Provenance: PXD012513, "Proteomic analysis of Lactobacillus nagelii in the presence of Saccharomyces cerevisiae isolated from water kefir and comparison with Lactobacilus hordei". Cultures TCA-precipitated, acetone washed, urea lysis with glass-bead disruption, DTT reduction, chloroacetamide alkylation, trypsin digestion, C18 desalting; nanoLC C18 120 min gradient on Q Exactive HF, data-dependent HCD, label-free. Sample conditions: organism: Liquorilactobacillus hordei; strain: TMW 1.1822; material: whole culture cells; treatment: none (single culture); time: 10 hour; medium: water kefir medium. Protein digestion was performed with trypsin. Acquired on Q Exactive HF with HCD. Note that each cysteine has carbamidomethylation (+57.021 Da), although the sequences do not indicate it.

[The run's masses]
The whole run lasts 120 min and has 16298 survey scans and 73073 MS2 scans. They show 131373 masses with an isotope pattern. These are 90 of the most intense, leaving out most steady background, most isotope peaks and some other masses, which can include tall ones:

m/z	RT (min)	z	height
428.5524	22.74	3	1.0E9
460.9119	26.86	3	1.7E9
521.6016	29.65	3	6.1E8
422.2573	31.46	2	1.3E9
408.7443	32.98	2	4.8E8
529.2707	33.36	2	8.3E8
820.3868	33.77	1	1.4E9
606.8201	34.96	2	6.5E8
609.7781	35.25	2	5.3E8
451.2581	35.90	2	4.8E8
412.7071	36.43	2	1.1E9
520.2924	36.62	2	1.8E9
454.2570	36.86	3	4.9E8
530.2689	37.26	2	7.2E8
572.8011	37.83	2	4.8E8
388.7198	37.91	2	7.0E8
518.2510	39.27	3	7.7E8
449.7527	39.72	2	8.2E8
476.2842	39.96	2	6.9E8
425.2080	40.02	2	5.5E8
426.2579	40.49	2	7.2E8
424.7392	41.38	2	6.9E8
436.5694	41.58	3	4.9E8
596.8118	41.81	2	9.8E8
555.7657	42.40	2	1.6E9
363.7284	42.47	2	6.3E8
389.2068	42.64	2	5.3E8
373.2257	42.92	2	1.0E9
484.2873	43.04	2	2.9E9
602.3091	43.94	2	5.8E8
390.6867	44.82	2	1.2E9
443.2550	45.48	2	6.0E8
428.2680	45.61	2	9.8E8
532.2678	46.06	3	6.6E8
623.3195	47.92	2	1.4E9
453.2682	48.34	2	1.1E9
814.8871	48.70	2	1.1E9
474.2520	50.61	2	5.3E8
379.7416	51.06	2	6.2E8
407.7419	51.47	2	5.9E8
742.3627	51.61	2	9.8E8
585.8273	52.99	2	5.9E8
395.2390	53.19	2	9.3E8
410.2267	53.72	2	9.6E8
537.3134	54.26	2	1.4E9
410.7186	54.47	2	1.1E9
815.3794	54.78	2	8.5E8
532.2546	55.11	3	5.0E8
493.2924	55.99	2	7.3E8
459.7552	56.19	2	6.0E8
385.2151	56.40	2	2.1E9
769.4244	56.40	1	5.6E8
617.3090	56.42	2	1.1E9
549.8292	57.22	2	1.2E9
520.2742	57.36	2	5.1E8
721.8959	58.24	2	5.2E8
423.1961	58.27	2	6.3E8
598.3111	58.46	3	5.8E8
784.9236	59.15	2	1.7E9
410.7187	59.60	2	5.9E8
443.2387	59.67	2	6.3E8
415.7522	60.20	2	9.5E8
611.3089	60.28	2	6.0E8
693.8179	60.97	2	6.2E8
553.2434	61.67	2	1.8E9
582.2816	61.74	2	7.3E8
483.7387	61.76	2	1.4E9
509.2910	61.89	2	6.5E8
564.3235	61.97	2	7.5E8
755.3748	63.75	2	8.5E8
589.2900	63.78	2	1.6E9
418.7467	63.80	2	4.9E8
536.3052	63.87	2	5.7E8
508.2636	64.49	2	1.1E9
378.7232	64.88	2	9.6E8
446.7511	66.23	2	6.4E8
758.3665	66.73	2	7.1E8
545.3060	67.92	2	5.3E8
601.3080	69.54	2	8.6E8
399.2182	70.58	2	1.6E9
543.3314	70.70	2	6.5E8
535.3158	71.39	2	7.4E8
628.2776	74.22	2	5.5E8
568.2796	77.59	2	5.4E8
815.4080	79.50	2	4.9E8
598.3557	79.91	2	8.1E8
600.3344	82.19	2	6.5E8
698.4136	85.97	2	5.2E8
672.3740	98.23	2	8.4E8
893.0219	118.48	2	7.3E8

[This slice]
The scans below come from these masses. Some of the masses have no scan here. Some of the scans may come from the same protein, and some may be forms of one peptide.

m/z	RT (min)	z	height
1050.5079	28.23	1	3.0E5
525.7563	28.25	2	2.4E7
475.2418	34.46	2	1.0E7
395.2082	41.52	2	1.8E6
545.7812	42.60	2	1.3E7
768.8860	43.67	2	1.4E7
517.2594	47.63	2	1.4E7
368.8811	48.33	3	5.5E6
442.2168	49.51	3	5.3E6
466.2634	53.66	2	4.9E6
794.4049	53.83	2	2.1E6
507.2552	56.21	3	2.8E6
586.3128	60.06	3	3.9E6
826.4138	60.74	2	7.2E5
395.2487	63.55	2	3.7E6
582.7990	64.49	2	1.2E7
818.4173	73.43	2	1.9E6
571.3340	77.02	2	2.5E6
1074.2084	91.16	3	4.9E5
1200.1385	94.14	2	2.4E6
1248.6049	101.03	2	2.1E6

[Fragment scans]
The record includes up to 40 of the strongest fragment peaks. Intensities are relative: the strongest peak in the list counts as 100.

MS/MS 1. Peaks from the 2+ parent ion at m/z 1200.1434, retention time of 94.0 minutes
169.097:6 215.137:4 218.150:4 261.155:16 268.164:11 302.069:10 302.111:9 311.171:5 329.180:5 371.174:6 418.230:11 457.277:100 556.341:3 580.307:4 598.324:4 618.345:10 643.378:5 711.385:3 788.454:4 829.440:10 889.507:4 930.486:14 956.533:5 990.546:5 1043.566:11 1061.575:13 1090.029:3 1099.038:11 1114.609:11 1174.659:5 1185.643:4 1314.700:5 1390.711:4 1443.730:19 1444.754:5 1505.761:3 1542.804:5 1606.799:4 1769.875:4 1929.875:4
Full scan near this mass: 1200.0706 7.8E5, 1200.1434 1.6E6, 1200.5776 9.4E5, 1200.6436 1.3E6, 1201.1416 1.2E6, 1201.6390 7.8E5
Match: LINTSSLQVEEAALTGESVPVNK (prob. 0.90)
Protein: P-type Ca(2+) transporter (BSQ49_00870, A0A3Q8C8D5, Liquorilactobacillus hordei)
Peak assignments: 261.16 = y2 | 457.28 = y4 | 556.34 = y5 | 643.38 = y6 | 829.44 = y8 | 930.49 = y9 | 1043.57 = y10 | 1114.61 = y11 | 1185.64 = y12 | 1314.70 = y13 | 1443.73 = y14 | 1542.80 = y15 | 956.53 = b9 | 598.32 = b6-H2O | 215.14 = internal-LT | 311.17 = internal-PVN | 329.18 = internal-INT

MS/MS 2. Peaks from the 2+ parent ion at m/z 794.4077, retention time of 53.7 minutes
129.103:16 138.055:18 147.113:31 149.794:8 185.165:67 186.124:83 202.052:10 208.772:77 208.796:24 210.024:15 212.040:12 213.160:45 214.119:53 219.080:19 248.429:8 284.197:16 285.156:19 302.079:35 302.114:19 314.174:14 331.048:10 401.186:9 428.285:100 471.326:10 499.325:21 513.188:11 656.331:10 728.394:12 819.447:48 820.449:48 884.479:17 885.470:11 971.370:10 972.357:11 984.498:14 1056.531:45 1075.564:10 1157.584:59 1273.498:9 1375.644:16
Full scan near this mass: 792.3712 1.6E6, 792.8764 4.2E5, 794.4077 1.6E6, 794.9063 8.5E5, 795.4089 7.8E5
Match: IVAM(+15.99)TGDGVNDAPALK (prob. 0.99)
Protein: P-type Ca(2+) transporter (BSQ49_00870, A0A3Q8C8D5, Liquorilactobacillus hordei)
Peak assignments: 147.11 = y1 | 428.29 = y4 | 499.33 = y5 | 728.39 = y7 | 884.48 = y9 | 1056.53 = y11 | 1157.58 = y12 | 1375.64 = y14 | 213.16 = b2 | 284.20 = b3 | 129.10 = y1-H2O | 185.17 = a2 | 186.12 = internal-VN-CO | 214.12 = internal-VN | 219.08 = internal-AM(+15.99)

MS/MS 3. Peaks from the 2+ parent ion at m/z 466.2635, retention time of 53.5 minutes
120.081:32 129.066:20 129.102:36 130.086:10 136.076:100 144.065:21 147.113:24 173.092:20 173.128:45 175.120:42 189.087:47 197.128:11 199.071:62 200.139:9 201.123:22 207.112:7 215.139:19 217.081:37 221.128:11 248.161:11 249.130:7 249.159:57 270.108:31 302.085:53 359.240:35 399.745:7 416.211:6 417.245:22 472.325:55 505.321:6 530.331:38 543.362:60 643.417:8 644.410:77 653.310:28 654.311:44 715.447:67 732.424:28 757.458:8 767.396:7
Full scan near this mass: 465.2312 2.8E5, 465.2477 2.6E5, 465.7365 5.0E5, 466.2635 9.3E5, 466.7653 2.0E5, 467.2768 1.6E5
Match: DTATAIALR (prob. 0.99)
Protein: P-type Ca(2+) transporter (BSQ49_00870, A0A3Q8C8D5, Liquorilactobacillus hordei)
Peak assignments: 175.12 = y1 | 359.24 = y3 | 472.33 = y4 | 543.36 = y5 | 644.41 = y6 | 715.45 = y7 | 217.08 = b2 | 399.75 = y8-H2O 2+ | 199.07 = b2-H2O | 270.11 = b3-H2O | 189.09 = a2 | 173.09 = internal-TA

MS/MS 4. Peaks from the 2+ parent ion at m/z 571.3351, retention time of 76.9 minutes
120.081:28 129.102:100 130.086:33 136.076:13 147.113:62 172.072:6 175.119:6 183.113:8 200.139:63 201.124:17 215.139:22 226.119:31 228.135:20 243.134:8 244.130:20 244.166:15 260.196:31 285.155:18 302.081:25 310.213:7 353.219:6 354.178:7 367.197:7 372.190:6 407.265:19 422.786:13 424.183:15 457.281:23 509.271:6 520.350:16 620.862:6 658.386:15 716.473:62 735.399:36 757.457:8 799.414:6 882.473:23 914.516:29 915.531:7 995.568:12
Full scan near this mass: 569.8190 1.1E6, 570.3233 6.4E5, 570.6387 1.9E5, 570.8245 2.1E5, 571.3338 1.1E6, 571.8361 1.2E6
Match: (-17.03)-QADKPVLFIK (prob. 0.99)
Protein: P-type Ca(2+) transporter (BSQ49_00870, A0A3Q8C8D5, Liquorilactobacillus hordei)
Peak assignments: 147.11 = y1 | 260.20 = y2 | 407.27 = y3 | 520.35 = y4 | 310.21 = y5 2+ | 716.47 = y6 | 422.79 = y7 2+ | 735.40 = b7 | 882.47 = b8 | 995.57 = b9 | 129.10 = y1-H2O | 130.09 = y1-NH3 | 457.28 = internal-PVLF | 120.08 = immonium F

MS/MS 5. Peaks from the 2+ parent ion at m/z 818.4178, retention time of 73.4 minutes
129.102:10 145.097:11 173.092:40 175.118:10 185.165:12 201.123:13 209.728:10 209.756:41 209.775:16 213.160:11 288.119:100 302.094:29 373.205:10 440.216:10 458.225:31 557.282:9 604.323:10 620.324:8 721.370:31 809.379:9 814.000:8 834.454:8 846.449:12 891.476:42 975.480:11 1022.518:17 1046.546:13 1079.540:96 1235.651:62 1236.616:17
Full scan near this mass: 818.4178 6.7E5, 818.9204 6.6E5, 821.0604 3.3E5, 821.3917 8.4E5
Match: TADIGVGMGITGTEVSK (prob. 0.99)
Protein: P-type Ca(2+) transporter (BSQ49_00870, A0A3Q8C8D5, Liquorilactobacillus hordei)
Peak assignments: 620.32 = y6 | 721.37 = y7 | 834.45 = y8 | 891.48 = y9 | 1022.52 = y10 | 1079.54 = y11 | 173.09 = b2 | 288.12 = b3 | 458.23 = b5 | 129.10 = y1-H2O | 440.22 = b5-H2O | 145.10 = a2 | 373.21 = internal-ITGT

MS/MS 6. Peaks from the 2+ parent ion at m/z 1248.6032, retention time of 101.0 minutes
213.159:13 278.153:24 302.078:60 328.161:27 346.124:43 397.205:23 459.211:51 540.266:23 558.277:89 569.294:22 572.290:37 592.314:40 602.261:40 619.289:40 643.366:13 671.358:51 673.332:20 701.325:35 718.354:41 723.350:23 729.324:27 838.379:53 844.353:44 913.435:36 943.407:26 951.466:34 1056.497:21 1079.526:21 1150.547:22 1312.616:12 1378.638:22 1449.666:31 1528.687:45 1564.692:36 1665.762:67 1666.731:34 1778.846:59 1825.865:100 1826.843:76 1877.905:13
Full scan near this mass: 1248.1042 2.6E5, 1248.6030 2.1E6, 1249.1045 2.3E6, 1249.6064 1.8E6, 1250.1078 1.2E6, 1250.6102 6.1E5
Match: VYQNNVLTDANNAQIDMSNLMK (prob. 0.90)
Protein: P-type Ca(2+) transporter (BSQ49_00870, A0A3Q8C8D5, Liquorilactobacillus hordei)
Peak assignments: 278.15 = y2 | 592.31 = y5 | 723.35 = y6 | 838.38 = y7 | 951.47 = y8 | 1079.53 = y9 | 1150.55 = y10 | 1378.64 = y12 | 1449.67 = y13 | 1564.69 = y14 | 1665.76 = y15 | 1778.85 = y16 | 1877.91 = y17 | 619.29 = b5 | 718.35 = b6 | 602.26 = b5-NH3 | 701.33 = b6-NH3 | 1528.69 = b14-NH3 | 213.16 = internal-VL | 328.16 = internal-NNV

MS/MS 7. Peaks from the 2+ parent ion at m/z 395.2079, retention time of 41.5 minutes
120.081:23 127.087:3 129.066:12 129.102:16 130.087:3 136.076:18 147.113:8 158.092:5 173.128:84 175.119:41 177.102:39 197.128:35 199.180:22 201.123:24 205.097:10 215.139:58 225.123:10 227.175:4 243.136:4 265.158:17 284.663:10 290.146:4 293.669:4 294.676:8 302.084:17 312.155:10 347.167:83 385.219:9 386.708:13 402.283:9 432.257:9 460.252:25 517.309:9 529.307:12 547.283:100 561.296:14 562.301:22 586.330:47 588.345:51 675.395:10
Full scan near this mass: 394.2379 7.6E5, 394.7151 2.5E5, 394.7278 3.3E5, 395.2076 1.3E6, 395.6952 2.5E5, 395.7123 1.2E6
Match: EISLGDR (prob. 0.90)
Protein: P-type Ca(2+) transporter (BSQ49_00870, A0A3Q8C8D5, Liquorilactobacillus hordei)
Peak assignments: 175.12 = y1 | 290.15 = y2 | 347.17 = y3 | 460.25 = y4 | 547.28 = y5 | 243.14 = b2 | 158.09 = y1-NH3 | 225.12 = b2-H2O | 312.16 = b3-H2O | 215.14 = a2

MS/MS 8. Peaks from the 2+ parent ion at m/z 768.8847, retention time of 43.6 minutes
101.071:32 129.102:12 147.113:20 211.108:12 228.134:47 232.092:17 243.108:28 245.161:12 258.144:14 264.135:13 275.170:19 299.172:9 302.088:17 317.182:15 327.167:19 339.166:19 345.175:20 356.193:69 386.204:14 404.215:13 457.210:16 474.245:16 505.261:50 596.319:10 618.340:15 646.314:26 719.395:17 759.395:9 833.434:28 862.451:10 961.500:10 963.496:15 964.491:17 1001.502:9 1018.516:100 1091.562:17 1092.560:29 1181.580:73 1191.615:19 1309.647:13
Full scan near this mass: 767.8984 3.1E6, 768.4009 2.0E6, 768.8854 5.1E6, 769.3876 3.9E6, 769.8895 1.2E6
Match: LNQYGQNTLTEQK (prob. 0.99)
Protein: P-type Ca(2+) transporter (BSQ49_00870, A0A3Q8C8D5, Liquorilactobacillus hordei)
Peak assignments: 147.11 = y1 | 275.17 = y2 | 404.22 = y3 | 505.26 = y4 | 618.34 = y5 | 719.40 = y6 | 833.43 = y7 | 961.50 = y8 | 1018.52 = y9 | 1181.58 = y10 | 1309.65 = y11 | 228.13 = b2 | 356.19 = b3 | 129.10 = y1-H2O | 258.14 = y2-NH3 | 386.20 = y3-H2O | 1001.50 = y9-NH3 | 646.31 = y11-H2O 2+ | 211.11 = b2-NH3 | 339.17 = b3-NH3 | 243.11 = internal-NQ | 101.07 = immonium Q

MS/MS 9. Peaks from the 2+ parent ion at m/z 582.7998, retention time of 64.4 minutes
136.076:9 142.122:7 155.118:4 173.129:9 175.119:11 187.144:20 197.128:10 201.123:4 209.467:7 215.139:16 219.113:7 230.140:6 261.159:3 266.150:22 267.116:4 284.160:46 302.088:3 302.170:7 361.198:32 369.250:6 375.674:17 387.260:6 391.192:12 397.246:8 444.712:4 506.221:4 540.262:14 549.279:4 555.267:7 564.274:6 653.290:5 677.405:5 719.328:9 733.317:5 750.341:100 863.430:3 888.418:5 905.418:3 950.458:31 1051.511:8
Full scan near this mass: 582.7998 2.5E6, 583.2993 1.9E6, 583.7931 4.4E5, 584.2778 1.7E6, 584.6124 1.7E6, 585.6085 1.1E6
Match: ITSIPFDSER (prob. 0.99)
Protein: P-type Ca(2+) transporter (BSQ49_00870, A0A3Q8C8D5, Liquorilactobacillus hordei)
Peak assignments: 175.12 = y1 | 391.19 = y3 | 506.22 = y4 | 653.29 = y5 | 750.34 = y6 | 375.67 = y6 2+ | 863.43 = y7 | 950.46 = y8 | 1051.51 = y9 | 215.14 = b2 | 302.17 = b3 | 733.32 = y6-NH3 | 197.13 = b2-H2O | 284.16 = b3-H2O | 397.25 = b4-H2O | 187.14 = a2 | 173.13 = internal-SI-CO | 201.12 = internal-SI

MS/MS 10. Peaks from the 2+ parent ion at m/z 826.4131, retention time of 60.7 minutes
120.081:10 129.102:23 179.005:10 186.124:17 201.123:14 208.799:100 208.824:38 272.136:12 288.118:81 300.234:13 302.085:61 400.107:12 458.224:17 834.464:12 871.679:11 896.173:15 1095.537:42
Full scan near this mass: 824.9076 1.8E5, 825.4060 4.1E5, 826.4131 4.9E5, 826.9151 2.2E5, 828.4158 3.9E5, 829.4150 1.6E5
Against scan 5, this peptide measures about 15.99 Da heavier. The peaks in common include scan 5's b3, b5 and y8. Shifted by that mass: that scan's y11 to 1095.54.
Match: TADIGVGM(+15.99)GITGTEVSK (prob. 0.90)
Protein: P-type Ca(2+) transporter (BSQ49_00870, A0A3Q8C8D5, Liquorilactobacillus hordei)
Peak assignments: 834.46 = y8 | 1095.54 = y11 | 288.12 = b3 | 458.22 = b5 | 129.10 = y1-H2O

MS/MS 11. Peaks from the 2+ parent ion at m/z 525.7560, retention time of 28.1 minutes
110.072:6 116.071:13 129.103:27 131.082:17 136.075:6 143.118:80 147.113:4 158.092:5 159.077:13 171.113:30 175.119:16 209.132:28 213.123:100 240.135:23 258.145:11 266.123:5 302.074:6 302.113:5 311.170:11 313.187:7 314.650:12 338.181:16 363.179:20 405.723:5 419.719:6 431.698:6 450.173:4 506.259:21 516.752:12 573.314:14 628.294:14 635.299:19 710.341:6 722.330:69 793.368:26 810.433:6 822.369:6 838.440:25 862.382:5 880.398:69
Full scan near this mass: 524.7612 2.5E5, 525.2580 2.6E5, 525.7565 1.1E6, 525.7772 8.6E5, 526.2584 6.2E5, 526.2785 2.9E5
Match: GLSASETTER (prob. 0.99)
Protein: P-type Ca(2+) transporter (BSQ49_00870, A0A3Q8C8D5, Liquorilactobacillus hordei)
Peak assignments: 175.12 = y1 | 506.26 = y4 | 635.30 = y5 | 722.33 = y6 | 793.37 = y7 | 880.40 = y8 | 171.11 = b2 | 258.15 = b3 | 158.09 = y1-NH3 | 862.38 = y8-H2O | 431.70 = y8-H2O 2+ | 240.14 = b3-H2O | 311.17 = b4-H2O | 628.29 = b7-H2O | 143.12 = a2 | 516.75 = prec-H2O 2+ | 131.08 = internal-SA-CO | 159.08 = internal-SA

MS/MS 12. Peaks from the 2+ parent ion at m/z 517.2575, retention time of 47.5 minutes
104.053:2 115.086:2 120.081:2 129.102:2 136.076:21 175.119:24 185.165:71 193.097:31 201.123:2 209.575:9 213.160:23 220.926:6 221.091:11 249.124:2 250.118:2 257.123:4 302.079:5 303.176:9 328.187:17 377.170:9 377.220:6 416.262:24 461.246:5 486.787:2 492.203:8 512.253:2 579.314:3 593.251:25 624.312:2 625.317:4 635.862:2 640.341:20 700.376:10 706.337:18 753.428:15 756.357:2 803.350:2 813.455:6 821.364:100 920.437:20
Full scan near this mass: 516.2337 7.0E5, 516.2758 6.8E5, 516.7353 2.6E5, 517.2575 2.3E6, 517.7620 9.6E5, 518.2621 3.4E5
Match: IVDLTDSDR (prob. 0.90)
Protein: P-type Ca(2+) transporter (BSQ49_00870, A0A3Q8C8D5, Liquorilactobacillus hordei)
Peak assignments: 175.12 = y1 | 492.20 = y4 | 593.25 = y5 | 706.34 = y6 | 821.36 = y7 | 920.44 = y8 | 213.16 = b2 | 328.19 = b3 | 803.35 = y7-H2O | 185.17 = a2

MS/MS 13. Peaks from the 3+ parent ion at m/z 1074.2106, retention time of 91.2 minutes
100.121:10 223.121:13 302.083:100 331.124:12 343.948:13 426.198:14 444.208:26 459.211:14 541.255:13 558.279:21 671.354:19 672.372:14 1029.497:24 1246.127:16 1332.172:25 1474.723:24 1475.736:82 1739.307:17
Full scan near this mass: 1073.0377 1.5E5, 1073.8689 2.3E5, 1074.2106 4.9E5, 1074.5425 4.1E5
Match: SDAGLIGDPTETALIQYNLDKSNNVSQVEK picked at isotope +1 (prob. 0.60)
Protein: P-type Ca(2+) transporter (BSQ49_00870, A0A3Q8C8D5, Liquorilactobacillus hordei), if the peptide is right
Peak assignments: 1474.72 = y13 | 1246.13 = y22 2+ | 1332.17 = y24 2+ | 331.12 = b4 | 444.21 = b5 | 558.28 = y10-NH3 2+ | 426.20 = b5-H2O | 1475.74 = y13 13C

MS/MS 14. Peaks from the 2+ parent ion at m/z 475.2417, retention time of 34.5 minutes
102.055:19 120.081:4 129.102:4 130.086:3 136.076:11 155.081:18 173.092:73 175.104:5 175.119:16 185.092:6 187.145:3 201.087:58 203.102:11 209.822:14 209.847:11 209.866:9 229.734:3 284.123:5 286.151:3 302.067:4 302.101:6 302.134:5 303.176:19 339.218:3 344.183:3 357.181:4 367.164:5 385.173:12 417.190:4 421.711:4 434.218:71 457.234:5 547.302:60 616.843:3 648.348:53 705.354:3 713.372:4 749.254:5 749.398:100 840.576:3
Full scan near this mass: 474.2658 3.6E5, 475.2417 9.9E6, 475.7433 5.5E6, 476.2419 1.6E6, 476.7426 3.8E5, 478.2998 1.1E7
Match: AETTIMQR (prob. 0.99)
Protein: P-type Ca(2+) transporter (BSQ49_00870, A0A3Q8C8D5, Liquorilactobacillus hordei)
Peak assignments: 175.12 = y1 | 303.18 = y2 | 434.22 = y3 | 547.30 = y4 | 648.35 = y5 | 749.40 = y6 | 201.09 = b2 | 302.13 = b3 | 286.15 = y2-NH3 | 417.19 = y3-NH3 | 284.12 = b3-H2O | 385.17 = b4-H2O | 173.09 = a2 | 185.09 = internal-TT-H2O | 203.10 = internal-TT | 102.06 = immonium E

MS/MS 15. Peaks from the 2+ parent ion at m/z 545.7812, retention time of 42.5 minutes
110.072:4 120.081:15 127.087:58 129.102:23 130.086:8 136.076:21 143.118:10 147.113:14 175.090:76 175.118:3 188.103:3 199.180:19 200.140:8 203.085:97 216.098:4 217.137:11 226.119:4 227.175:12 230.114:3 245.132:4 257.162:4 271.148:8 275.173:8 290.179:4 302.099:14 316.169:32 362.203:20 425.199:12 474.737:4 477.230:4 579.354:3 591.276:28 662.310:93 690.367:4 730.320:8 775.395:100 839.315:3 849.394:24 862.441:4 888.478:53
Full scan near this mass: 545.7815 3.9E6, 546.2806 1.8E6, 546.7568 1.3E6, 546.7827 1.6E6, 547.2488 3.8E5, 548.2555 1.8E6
Match: AMILANDSQK (prob. 0.99)
Protein: P-type Ca(2+) transporter (BSQ49_00870, A0A3Q8C8D5, Liquorilactobacillus hordei)
Peak assignments: 147.11 = y1 | 275.17 = y2 | 362.20 = y3 | 477.23 = y4 | 591.28 = y5 | 662.31 = y6 | 775.40 = y7 | 888.48 = y8 | 203.09 = b2 | 316.17 = b3 | 129.10 = y1-H2O | 130.09 = y1-NH3 | 257.16 = y2-H2O | 175.09 = a2 | 188.10 = internal-SQ-CO | 199.18 = internal-IL-CO | 216.10 = internal-SQ | 217.14 = internal-MI-CO | 227.18 = internal-IL | 245.13 = internal-MI

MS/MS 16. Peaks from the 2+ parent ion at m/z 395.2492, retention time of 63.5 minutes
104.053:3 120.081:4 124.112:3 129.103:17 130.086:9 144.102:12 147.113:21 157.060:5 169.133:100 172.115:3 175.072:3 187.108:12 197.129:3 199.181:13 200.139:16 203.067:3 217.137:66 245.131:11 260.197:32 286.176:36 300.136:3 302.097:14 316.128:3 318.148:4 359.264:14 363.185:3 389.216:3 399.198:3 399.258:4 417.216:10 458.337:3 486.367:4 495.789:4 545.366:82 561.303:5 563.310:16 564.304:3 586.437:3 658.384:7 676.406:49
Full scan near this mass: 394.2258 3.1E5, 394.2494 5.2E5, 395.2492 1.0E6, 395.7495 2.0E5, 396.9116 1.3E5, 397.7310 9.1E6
Match: LMSVVIK (prob. 0.99)
Protein: P-type Ca(2+) transporter (BSQ49_00870, A0A3Q8C8D5, Liquorilactobacillus hordei)
Peak assignments: 147.11 = y1 | 260.20 = y2 | 359.26 = y3 | 458.34 = y4 | 545.37 = y5 | 676.41 = y6 | 245.13 = b2 | 129.10 = y1-H2O | 130.09 = y1-NH3 | 217.14 = a2 | 187.11 = internal-SV | 286.18 = internal-SVV | 300.14 = internal-MSV-H2O | 318.15 = internal-MSV | 399.26 = internal-SVVI | 417.22 = internal-MSVV | 104.05 = immonium M

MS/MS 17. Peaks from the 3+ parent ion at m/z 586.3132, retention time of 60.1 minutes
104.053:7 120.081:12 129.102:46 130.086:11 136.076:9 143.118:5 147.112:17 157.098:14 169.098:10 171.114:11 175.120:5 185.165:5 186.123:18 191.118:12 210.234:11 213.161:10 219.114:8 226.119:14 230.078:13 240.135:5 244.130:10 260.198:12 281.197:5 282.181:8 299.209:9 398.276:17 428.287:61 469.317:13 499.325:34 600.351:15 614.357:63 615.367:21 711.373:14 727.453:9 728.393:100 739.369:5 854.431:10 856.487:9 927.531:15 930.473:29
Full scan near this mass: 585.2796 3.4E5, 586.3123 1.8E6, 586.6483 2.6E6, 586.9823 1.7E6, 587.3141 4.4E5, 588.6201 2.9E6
Against scan 2, this peptide measures about 169.12 Da heavier. Shared peaks include scan 2's y1, y4, y5 and y7.
Match: GKIVAMTGDGVNDAPALK (prob. 0.99)
Protein: P-type Ca(2+) transporter (BSQ49_00870, A0A3Q8C8D5, Liquorilactobacillus hordei)
Peak assignments: 147.11 = y1 | 260.20 = y2 | 428.29 = y4 | 499.33 = y5 | 614.36 = y6 | 728.39 = y7 | 186.12 = b2 | 299.21 = b3 | 398.28 = b4 | 469.32 = b5 | 600.35 = b6 | 930.47 = b10 | 129.10 = y1-H2O | 130.09 = y1-NH3 | 711.37 = y7-NH3 | 169.10 = b2-NH3 | 281.20 = b3-H2O | 282.18 = b3-NH3 | 143.12 = internal-VA-CO | 157.10 = internal-GV | 171.11 = internal-VA | 185.17 = internal-IV-CO | 213.16 = internal-IV | 230.08 = internal-ND | 240.14 = internal-APA | 104.05 = immonium M

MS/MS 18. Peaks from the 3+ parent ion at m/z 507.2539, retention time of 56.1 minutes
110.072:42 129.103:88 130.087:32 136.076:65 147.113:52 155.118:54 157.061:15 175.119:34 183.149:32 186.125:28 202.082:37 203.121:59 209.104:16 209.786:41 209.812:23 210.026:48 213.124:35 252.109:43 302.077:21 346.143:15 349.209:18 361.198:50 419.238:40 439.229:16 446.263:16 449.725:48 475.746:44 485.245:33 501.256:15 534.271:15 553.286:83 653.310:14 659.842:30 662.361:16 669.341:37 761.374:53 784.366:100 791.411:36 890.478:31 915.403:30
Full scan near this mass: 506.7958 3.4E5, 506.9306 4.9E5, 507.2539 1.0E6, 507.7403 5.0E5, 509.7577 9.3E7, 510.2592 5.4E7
Match: SNNVSQVEKDFPR (prob. 0.99)
Protein: P-type Ca(2+) transporter (BSQ49_00870, A0A3Q8C8D5, Liquorilactobacillus hordei)
Peak assignments: 175.12 = y1 | 419.24 = y3 | 534.27 = y4 | 662.36 = y5 | 791.41 = y6 | 890.48 = y7 | 553.29 = y9 2+ | 659.84 = y11 2+ | 202.08 = b2 | 485.25 = b9-NH3 2+ | 501.26 = prec-H2O 3+

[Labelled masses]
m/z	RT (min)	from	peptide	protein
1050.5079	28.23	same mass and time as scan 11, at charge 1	GLSASETTER	P-type Ca(2+) transporter (A0A3Q8C8D5)
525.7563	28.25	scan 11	GLSASETTER	P-type Ca(2+) transporter (A0A3Q8C8D5)
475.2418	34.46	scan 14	AETTIMQR	P-type Ca(2+) transporter (A0A3Q8C8D5)
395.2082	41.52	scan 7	EISLGDR	P-type Ca(2+) transporter (A0A3Q8C8D5)
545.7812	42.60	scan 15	AMILANDSQK	P-type Ca(2+) transporter (A0A3Q8C8D5)
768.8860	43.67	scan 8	LNQYGQNTLTEQK	P-type Ca(2+) transporter (A0A3Q8C8D5)
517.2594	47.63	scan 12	IVDLTDSDR	P-type Ca(2+) transporter (A0A3Q8C8D5)
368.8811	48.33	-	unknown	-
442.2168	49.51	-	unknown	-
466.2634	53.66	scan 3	DTATAIALR	P-type Ca(2+) transporter (A0A3Q8C8D5)
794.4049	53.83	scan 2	IVAM(+15.99)TGDGVNDAPALK	P-type Ca(2+) transporter (A0A3Q8C8D5)
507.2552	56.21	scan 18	SNNVSQVEKDFPR	P-type Ca(2+) transporter (A0A3Q8C8D5)
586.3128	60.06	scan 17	GKIVAMTGDGVNDAPALK	P-type Ca(2+) transporter (A0A3Q8C8D5)
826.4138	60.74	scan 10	TADIGVGM(+15.99)GITGTEVSK	P-type Ca(2+) transporter (A0A3Q8C8D5)
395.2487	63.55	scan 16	LMSVVIK	P-type Ca(2+) transporter (A0A3Q8C8D5)
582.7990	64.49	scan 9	ITSIPFDSER	P-type Ca(2+) transporter (A0A3Q8C8D5)
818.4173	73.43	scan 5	TADIGVGMGITGTEVSK	P-type Ca(2+) transporter (A0A3Q8C8D5)
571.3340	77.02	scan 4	(-17.03)-QADKPVLFIK	P-type Ca(2+) transporter (A0A3Q8C8D5)
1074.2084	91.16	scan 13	SDAGLIGDPTETALIQYNLDKSNNVSQVEK picked at isotope +1 (uncertain)	P-type Ca(2+) transporter (A0A3Q8C8D5), if the peptide is right
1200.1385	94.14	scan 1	LINTSSLQVEEAALTGESVPVNK	P-type Ca(2+) transporter (A0A3Q8C8D5)
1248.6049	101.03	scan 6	VYQNNVLTDANNAQIDMSNLMK	P-type Ca(2+) transporter (A0A3Q8C8D5)

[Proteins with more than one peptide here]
- Scans 1, 2, 3, 4, 5, 6, 7, 8, 9, 10, 11, 12, 14, 15, 16, 17 and 18: 16 peptides of P-type Ca(2+) transporter (BSQ49_00870, A0A3Q8C8D5, Liquorilactobacillus hordei). These scans cover residues 23-45, 153-175, 184-190, 343-374, 396-418, 420-436, 455-463, 543-551, 606-640 and 723-730 of its 879 residues. Scan 13 may belong here too.